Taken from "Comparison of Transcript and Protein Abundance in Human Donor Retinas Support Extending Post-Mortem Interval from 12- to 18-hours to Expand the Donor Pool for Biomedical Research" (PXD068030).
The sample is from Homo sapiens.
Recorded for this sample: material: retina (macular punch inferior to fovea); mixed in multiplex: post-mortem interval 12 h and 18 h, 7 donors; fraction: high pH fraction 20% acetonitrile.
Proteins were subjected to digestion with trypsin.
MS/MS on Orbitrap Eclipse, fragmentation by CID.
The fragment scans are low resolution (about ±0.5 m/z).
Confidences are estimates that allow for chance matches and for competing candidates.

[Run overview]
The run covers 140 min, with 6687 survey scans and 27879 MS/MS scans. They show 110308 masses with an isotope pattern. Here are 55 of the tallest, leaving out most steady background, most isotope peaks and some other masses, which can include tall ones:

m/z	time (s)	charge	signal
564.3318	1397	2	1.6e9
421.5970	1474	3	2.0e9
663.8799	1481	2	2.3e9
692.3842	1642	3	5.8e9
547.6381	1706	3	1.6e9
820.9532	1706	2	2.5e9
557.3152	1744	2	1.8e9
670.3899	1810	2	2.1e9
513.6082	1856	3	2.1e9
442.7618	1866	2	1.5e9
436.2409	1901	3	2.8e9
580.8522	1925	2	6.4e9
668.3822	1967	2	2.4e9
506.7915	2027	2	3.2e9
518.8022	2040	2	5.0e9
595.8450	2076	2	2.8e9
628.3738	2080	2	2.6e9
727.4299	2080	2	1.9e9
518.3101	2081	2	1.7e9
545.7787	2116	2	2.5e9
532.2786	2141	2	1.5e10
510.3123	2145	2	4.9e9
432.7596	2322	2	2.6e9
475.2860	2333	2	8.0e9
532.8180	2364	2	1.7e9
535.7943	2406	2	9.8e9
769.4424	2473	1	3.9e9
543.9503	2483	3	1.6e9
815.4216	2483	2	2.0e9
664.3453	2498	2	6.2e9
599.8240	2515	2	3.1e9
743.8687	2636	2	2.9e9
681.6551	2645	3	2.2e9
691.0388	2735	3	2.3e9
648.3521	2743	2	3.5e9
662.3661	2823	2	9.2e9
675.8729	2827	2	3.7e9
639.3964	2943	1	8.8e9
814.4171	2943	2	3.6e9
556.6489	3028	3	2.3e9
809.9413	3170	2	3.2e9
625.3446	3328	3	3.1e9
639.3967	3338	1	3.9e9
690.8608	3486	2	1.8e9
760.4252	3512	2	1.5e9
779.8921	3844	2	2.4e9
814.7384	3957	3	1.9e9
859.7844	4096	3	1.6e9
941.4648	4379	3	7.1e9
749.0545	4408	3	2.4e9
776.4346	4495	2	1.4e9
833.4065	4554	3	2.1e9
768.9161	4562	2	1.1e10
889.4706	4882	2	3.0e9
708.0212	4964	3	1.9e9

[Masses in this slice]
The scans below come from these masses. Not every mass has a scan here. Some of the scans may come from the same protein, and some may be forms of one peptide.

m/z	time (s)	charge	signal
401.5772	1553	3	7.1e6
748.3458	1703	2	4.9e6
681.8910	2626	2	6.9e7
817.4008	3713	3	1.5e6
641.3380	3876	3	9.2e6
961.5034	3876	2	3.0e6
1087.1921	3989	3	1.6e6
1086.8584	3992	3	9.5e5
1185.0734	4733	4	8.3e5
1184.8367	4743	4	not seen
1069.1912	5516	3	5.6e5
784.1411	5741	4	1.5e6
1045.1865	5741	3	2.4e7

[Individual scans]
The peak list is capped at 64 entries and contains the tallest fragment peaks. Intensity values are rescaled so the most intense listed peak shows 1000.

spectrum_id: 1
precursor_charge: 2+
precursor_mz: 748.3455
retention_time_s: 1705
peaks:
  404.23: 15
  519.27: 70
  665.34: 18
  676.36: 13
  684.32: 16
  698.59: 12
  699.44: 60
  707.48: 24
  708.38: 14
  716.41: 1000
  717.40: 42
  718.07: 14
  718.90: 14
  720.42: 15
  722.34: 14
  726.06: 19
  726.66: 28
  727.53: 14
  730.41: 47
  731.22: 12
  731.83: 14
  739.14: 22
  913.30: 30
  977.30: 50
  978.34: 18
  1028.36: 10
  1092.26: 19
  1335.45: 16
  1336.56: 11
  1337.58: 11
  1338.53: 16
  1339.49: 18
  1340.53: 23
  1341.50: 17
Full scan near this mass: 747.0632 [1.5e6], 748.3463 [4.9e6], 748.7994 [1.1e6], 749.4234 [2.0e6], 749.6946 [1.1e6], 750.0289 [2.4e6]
Ions assigned: y6 at 730.41; y8 at 977.30; b2 at 519.27; y6 13C at 731.22; y8 13C at 978.34
Candidate: [TMTpro]-VDSC[Carbamidomethyl]ASM[Oxidation]YSR
Certainty: 90%

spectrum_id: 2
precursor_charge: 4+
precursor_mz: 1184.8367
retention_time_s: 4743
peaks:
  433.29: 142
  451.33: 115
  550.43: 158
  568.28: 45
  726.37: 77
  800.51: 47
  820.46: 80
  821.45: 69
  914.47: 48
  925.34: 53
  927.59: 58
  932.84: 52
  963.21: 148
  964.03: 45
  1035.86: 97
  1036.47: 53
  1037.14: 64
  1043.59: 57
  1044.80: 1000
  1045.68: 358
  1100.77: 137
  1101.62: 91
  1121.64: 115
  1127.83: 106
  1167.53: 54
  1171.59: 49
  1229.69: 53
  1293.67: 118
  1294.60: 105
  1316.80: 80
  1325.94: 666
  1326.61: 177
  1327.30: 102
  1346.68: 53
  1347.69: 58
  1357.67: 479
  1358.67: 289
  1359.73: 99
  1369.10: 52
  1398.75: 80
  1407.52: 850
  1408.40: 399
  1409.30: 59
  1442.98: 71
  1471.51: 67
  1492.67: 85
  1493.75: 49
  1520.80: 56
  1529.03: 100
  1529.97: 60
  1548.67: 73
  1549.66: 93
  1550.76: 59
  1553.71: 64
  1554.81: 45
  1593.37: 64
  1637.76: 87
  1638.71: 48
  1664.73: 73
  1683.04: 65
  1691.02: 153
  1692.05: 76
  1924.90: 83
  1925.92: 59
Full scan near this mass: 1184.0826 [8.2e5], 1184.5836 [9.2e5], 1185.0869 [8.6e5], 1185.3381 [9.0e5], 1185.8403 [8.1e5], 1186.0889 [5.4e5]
Ions assigned: y1 at 451.33; y2 at 550.43; y4 at 800.51; y5 at 914.47; y6 at 1043.59; y16++ at 1044.80; y19++ at 1229.69; y22++ at 1407.52; y23++ at 1442.98; y24++ at 1471.51; b1 at 433.29; b9 at 1171.59; b11 at 1357.67; b13 at 1553.71; b14-NH3 at 1664.73; b13 13C at 1554.81
Candidate: [TMTpro]-QPPGSEEAAGEPVQNGAPEEEQLPPESSYSLLAENSYVK[TMTpro]
Certainty: 90%

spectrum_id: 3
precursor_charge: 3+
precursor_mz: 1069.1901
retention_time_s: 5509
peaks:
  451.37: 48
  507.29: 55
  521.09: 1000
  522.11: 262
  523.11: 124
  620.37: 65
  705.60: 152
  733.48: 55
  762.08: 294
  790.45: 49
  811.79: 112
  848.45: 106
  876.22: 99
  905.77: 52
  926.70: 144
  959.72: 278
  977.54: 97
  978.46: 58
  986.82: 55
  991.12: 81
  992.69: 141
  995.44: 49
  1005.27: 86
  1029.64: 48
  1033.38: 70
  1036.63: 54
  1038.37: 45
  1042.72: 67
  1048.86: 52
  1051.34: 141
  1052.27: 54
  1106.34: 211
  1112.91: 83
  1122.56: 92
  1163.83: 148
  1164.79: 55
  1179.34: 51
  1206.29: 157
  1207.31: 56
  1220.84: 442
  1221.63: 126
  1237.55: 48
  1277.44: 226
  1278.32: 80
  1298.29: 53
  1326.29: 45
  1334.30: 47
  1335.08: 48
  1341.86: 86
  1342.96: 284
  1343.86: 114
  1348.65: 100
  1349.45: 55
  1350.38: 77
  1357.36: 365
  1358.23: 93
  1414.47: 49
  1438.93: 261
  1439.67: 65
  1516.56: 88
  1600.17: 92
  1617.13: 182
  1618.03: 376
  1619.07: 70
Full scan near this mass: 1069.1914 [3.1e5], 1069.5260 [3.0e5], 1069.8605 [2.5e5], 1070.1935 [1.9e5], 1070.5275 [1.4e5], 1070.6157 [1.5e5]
Ions assigned: y4 at 507.29; y5 at 620.37; y6 at 733.48; y7 at 848.45; y8 at 977.54; y9++ at 705.60; y10++ at 762.08; y11++ at 811.79; y12++ at 876.22; y13++ at 926.70; y14++ at 991.12; y15++ at 1048.86; y17++ at 1163.83; y18++ at 1220.84; y19++ at 1277.44; y20++ at 1357.36; y21++ at 1438.93; y21+++ at 959.72; y22+++ at 992.69; b8 at 995.44; b20++ at 1350.38; b21++ at 1414.47; b23++ at 1516.56; y16++ or b16-H2O++ at 1106.34
Candidate: ETVYC[Carbamidomethyl]LNDDDETEVLK[TMTpro]EDIIQGFR
Certainty: 99%

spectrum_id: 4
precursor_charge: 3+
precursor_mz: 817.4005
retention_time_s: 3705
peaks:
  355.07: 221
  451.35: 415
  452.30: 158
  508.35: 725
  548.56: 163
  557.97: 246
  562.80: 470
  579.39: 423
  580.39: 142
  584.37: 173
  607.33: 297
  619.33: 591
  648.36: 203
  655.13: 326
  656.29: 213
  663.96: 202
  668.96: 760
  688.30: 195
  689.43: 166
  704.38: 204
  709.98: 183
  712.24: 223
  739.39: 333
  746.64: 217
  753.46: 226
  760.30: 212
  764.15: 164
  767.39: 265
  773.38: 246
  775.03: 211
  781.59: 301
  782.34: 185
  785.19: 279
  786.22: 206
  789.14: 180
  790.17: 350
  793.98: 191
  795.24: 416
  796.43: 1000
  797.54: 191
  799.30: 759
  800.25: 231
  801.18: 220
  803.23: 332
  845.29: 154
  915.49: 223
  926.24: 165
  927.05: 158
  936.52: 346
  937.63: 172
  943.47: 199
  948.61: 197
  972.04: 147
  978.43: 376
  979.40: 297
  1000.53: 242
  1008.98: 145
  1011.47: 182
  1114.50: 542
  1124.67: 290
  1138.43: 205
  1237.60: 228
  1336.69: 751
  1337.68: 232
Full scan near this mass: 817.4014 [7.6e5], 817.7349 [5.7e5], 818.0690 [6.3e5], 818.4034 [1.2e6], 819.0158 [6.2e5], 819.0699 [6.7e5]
Ions assigned: y1 at 451.35; y2 at 508.35; y3 at 579.39; y4 at 739.39; y7 at 1114.50; y7++ at 557.97; y8++ at 607.33; y9++ at 663.96; b6 at 1011.47; b8 at 1237.60; b8++ at 619.33; b9 at 1336.69; b9++ at 668.96; b13++ at 936.52; b14++ at 972.04; b15++ at 1000.53; y1 13C at 452.30; y3 13C at 580.39; b9 13C at 1337.68
Candidate: [TMTpro]-SEEDDMILVSC[Carbamidomethyl]QC[Carbamidomethyl]AGK[TMTpro]
Certainty: 99%

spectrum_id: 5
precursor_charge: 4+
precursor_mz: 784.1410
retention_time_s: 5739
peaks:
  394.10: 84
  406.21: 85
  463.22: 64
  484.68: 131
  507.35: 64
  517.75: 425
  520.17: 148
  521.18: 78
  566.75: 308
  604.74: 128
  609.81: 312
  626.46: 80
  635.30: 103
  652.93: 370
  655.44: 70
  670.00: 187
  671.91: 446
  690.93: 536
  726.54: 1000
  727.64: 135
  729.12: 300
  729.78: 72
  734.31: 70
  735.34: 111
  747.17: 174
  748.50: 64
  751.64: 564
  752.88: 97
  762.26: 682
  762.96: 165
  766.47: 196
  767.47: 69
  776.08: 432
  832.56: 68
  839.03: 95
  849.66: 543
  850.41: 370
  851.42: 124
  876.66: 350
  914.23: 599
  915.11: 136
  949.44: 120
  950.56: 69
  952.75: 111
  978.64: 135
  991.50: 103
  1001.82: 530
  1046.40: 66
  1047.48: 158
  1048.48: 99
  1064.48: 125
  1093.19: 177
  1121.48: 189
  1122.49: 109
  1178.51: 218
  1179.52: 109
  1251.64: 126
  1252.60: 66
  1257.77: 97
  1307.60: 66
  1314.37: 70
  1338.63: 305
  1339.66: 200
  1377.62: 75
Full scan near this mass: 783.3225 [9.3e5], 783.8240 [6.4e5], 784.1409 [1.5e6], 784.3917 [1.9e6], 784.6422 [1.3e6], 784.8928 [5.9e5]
Ions assigned: y3 at 394.10; y4 at 507.35; y6 at 735.34; y8 at 949.44; y9 at 1064.48; y10 at 1121.48; y11 at 1178.51; y12 at 1307.60; b6++ at 604.74; b7++ at 655.44; b8++ at 690.93; b9++ at 726.54; b10++ at 776.08; b11++ at 849.66; b12++ at 914.23; b13++ at 978.64; b16++ at 1093.19; b19++ at 1257.77; b20++ at 1314.37; y9-H2O at 1046.40; y8 13C at 950.56; y10 13C at 1122.49; y11 13C at 1179.52
Candidate: [TMTpro]-DK[TMTpro]PSGDTAAVFEEGGDVDDLLDM[Oxidation]I
Certainty: 98%

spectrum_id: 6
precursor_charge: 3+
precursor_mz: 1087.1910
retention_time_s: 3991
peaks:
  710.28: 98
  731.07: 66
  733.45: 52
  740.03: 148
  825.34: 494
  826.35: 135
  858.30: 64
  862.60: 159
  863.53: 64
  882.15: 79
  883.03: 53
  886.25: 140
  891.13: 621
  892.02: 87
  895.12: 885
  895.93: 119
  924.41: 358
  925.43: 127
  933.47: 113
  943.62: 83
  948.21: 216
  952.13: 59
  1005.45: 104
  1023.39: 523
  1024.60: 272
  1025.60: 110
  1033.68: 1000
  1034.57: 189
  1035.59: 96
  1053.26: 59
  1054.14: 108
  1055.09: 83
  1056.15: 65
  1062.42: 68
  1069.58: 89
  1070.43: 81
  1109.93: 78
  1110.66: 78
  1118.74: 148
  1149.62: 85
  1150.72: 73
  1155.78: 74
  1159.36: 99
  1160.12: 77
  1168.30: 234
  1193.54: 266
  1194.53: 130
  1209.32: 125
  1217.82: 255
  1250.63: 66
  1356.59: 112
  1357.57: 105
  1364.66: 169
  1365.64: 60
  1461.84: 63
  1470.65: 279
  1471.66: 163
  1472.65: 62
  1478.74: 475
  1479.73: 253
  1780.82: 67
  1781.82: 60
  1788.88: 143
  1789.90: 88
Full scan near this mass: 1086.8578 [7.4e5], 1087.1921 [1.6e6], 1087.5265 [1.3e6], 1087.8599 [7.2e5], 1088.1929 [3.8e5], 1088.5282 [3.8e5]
Ions assigned: y7 at 710.28; y8 at 825.34; y9 at 924.41; y10 at 1023.39; y12 at 1193.54; y13 at 1356.59; y14 at 1470.65; y17 at 1780.82; y17++ at 891.13; y18++ at 948.21; b4 at 733.45; b5 at 862.60; b6 at 933.47; b8 at 1149.62; b9 at 1250.63; b10 at 1364.66; b11 at 1478.74; b11++ at 740.03; b14 at 1788.88; b14++ at 895.12; b15++ at 952.13; b16++ at 1033.68; b18++ at 1118.74; b19++ at 1168.30; b20++ at 1217.82; y17-H2O++ at 882.15; y10-H2O or y19++ at 1005.45; y8 13C at 826.35; b5 13C at 863.53; y9 13C at 925.43; b8 13C at 1150.72; y12 13C at 1194.53; y13 13C at 1357.57; b10 13C at 1365.64; y14 13C at 1471.66; b11 13C at 1479.73; y17 13C at 1781.82; b14 13C at 1789.90
Candidate: [TMTpro]-VTDIEATDTNNPNVNYGIVVDC[Carbamidomethyl]GSSGSR selected as M+1
Certainty: 98%

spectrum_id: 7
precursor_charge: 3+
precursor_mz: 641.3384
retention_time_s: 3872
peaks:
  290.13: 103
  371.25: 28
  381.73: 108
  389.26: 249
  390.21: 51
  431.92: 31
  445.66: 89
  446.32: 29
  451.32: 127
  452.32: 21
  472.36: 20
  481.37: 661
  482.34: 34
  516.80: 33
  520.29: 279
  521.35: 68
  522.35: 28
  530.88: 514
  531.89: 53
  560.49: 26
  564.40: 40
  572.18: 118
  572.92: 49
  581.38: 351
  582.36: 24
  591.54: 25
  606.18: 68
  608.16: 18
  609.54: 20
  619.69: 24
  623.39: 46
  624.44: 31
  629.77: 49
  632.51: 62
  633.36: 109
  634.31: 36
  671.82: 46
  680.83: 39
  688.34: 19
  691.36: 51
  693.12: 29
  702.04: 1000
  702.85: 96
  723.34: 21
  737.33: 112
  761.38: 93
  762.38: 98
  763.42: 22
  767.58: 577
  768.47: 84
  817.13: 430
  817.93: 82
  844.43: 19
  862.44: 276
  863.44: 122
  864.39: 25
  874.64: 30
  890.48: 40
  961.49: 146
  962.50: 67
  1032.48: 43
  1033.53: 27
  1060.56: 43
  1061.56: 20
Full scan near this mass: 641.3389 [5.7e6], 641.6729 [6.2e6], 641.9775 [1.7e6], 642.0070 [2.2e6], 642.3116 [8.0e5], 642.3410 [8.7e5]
Ions assigned: y2 at 290.13; y3 at 389.26; y4 at 520.29; y5 at 633.36; y6 at 761.38; y7 at 862.44; y7++ at 431.92; y9 at 1032.48; y9++ at 516.80; b4 at 691.36; b5 at 762.38; b6 at 890.48; b8 at 1060.56; b8++ at 530.88; b11++ at 702.04; b12++ at 767.58; b13++ at 817.13; b14++ at 874.64; y3-H2O at 371.25; y8++ or b7++ at 481.37; y8 or b7 at 961.49; y3 13C at 390.21; y4 13C at 521.35; b5 13C at 763.42; y7 13C at 863.44; y9 13C at 1033.53; b8 13C at 1061.56
Candidate: [TMTpro]-EAEGAQAVTQLMVDR
Certainty: 99%

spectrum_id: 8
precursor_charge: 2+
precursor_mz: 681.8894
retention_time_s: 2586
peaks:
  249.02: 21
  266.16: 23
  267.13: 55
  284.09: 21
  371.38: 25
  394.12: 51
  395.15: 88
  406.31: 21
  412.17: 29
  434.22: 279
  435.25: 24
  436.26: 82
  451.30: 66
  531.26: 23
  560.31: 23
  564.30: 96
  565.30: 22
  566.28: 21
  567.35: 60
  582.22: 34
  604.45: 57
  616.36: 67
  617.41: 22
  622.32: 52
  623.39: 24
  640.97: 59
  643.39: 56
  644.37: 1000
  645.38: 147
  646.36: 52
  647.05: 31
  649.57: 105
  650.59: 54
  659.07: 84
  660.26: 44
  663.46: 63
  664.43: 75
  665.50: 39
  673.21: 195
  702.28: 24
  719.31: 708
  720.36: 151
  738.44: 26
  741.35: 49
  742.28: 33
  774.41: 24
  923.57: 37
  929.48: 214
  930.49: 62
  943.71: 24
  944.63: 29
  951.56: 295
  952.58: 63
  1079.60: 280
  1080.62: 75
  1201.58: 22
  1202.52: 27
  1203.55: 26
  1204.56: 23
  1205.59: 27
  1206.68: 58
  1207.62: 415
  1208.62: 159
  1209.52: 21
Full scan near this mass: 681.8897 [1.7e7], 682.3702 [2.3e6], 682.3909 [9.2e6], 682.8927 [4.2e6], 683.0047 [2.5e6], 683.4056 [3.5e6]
Ions assigned: y2 at 284.09; y3 at 412.17; y5 at 622.32; y6 at 719.31; y8 at 929.48; b1 at 434.22; b2 at 531.26; b3 at 644.37; b4 at 741.35; b6 at 951.56; b7 at 1079.60; b8 at 1207.62; y2-H2O at 266.16; y2-NH3 at 267.13; y3-H2O at 394.12; y3-NH3 at 395.15; y6-NH3 at 702.28; a1 at 406.31; a3 at 616.36; a6 at 923.57; b1 13C at 435.25; y5 13C at 623.39; b3 13C at 645.38; y6 13C at 720.36; y8 13C at 930.49; b6 13C at 952.58; b7 13C at 1080.62; b8 13C at 1208.62
Candidate: [TMTpro]-EPLPPIQQH
Certainty: 99%

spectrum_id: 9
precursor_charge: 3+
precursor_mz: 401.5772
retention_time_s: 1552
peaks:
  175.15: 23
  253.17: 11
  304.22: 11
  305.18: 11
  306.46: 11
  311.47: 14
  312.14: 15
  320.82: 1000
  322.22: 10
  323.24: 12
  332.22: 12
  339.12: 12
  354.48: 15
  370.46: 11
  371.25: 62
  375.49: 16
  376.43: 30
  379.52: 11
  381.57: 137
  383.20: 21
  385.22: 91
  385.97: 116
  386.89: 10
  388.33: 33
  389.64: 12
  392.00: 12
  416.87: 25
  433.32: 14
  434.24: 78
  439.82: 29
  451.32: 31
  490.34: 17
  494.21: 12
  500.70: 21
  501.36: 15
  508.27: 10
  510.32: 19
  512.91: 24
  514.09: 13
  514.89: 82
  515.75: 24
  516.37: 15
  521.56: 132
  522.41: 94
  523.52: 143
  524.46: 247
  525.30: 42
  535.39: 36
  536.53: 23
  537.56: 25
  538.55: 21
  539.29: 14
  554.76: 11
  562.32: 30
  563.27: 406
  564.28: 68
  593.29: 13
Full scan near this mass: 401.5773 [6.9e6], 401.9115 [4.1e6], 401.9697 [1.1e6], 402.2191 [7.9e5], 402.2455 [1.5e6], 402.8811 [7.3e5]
Ions assigned: y1 at 175.15; y3 at 371.25; y5++ at 320.82; y6++ at 385.22; b1 at 434.24; b2 at 563.27; b4++ at 416.87; b6++ at 514.89; a2 at 535.39; b2 13C at 564.28
Candidate: [TMTpro]-EELRPVR
Certainty: 75%
Lower-ranked matches: something unlisted, probability 25%

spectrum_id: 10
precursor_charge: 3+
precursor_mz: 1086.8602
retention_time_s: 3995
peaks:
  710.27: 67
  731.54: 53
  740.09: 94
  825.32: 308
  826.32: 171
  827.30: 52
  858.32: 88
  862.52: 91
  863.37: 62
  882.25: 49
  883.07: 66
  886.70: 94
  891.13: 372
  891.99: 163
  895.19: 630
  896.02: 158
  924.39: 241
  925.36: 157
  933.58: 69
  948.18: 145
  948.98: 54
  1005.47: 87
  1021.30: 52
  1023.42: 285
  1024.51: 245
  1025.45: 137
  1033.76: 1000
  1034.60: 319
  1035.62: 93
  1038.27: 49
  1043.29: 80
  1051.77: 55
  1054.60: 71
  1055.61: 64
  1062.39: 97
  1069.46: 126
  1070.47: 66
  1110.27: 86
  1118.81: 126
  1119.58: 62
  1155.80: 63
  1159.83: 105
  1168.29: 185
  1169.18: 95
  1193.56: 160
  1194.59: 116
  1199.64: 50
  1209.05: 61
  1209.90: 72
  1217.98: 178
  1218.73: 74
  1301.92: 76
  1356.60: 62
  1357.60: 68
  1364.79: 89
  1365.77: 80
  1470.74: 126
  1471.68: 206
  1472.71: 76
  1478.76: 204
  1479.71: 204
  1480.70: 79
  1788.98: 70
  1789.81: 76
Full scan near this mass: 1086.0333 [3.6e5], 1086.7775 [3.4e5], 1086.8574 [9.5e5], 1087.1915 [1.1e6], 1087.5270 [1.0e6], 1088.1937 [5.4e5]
Ions assigned: y7 at 710.27; y8 at 825.32; y9 at 924.39; y10 at 1023.42; y12 at 1193.56; y13 at 1356.60; y17++ at 891.13; y18++ at 948.18; b5 at 862.52; b6 at 933.58; b10 at 1364.79; b11 at 1478.76; b11++ at 740.09; b14 at 1788.98; b14++ at 895.19; b16++ at 1033.76; b17++ at 1062.39; b18++ at 1118.81; b19++ at 1168.29; b20++ at 1217.98; y14 or b25++ at 1470.74; y8 13C at 826.32; b5 13C at 863.37; y9 13C at 925.36; y12 13C at 1194.59; b10 13C at 1365.77; b11 13C at 1479.71; b14 13C at 1789.81
Candidate: [TMTpro]-VTDIEATDTNNPNVNYGIVVDC[Carbamidomethyl]GSSGSR
Certainty: 90%

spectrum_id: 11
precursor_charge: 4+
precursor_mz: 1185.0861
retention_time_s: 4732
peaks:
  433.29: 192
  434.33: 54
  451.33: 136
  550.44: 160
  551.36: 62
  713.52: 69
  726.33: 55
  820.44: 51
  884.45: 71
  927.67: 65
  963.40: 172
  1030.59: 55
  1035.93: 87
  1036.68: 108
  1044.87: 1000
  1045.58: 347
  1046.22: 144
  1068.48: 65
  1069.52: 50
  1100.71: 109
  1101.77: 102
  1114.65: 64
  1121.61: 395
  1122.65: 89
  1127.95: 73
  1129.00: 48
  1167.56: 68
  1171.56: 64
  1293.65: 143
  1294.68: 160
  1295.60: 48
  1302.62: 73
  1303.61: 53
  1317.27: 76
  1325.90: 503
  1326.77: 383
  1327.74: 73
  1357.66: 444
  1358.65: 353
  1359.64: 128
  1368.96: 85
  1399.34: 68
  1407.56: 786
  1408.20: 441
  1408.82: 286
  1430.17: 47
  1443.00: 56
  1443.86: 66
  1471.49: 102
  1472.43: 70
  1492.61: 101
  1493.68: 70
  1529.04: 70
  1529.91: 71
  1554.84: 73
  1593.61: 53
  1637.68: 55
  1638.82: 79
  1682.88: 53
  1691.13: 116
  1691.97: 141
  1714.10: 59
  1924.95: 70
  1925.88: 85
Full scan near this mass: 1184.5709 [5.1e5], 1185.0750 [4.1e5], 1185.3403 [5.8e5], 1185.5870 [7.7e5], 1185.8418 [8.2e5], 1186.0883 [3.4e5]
Relative to scan 2, this peptide measures about 1.00 Da heavier. Shared peaks include scan 2's b9, b11, y1, y2, y16++, y22++, y23++ and y24++.
Ions assigned: y1 at 451.33; y2 at 550.44; y3 at 713.52; y7 at 1114.65; y16++ at 1044.87; y22++ at 1407.56; y23++ at 1443.00; y24++ at 1471.49; y25++ at 1529.04; y28++ at 1691.13; b1 at 433.29; b8 at 1100.71; b9 at 1171.56; b11 at 1357.66; b17 at 1924.95; b23++ at 1325.90; y2 13C at 551.36; b17 13C at 1925.88
Candidate: [TMTpro]-QPPGSEEAAGEPVQN[Deamidated]GAPEEEQLPPESSYSLLAENSYVK[TMTpro]
Certainty: 55%
Lower-ranked matches: [TMTpro]-Q[Deamidated]PPGSEEAAGEPVQNGAPEEEQLPPESSYSLLAENSYVK[TMTpro], probability 10%; something unlisted, probability 35%
Same sequence; the site is what is uncertain.

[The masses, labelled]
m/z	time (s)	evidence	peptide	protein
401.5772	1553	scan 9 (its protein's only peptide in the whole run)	[TMTpro]-EELRPVR (uncertain)	BIN3, if the peptide is right (rests on one peptide)
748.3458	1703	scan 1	[TMTpro]-VDSC[Carbamidomethyl]ASM[Oxidation]YSR	AP3D1
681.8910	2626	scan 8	[TMTpro]-EPLPPIQQH	XRCC5
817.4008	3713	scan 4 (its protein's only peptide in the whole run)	[TMTpro]-SEEDDMILVSC[Carbamidomethyl]QC[Carbamidomethyl]AGK[TMTpro]	NRIP3 (rests on one peptide)
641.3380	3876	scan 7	[TMTpro]-EAEGAQAVTQLMVDR	AP3D1
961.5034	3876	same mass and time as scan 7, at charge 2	[TMTpro]-EAEGAQAVTQLMVDR	AP3D1
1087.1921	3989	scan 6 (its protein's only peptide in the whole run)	[TMTpro]-VTDIEATDTNNPNVNYGIVVDC[Carbamidomethyl]GSSGSR selected as M+1	ENTPD4 (rests on one peptide)
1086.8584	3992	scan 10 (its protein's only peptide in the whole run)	[TMTpro]-VTDIEATDTNNPNVNYGIVVDC[Carbamidomethyl]GSSGSR	ENTPD4 (rests on one peptide)
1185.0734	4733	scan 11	[TMTpro]-QPPGSEEAAGEPVQN[Deamidated]GAPEEEQLPPESSYSLLAENSYVK[TMTpro] (uncertain)	AP3D1, if the peptide is right
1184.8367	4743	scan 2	[TMTpro]-QPPGSEEAAGEPVQNGAPEEEQLPPESSYSLLAENSYVK[TMTpro]	AP3D1
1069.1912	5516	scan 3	ETVYC[Carbamidomethyl]LNDDDETEVLK[TMTpro]EDIIQGFR	XRCC5
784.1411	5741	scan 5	[TMTpro]-DK[TMTpro]PSGDTAAVFEEGGDVDDLLDM[Oxidation]I	XRCC5
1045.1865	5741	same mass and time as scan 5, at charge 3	[TMTpro]-DK[TMTpro]PSGDTAAVFEEGGDVDDLLDM[Oxidation]I	XRCC5

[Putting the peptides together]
- Scans 1, 2 and 7: 3 peptides of AP-3 complex subunit delta-1 (AP3D1, O14617). These scans cover residues 542-556, 894-932 and 1100-1109 of its 1153 residues. Scan 11 may belong here too.
- Scans 3, 5 and 8: 3 peptides of X-ray repair cross-complementing protein 5 (XRCC5, P13010). These scans cover residues 292-315, 503-511 and 709-732 of its 732 residues.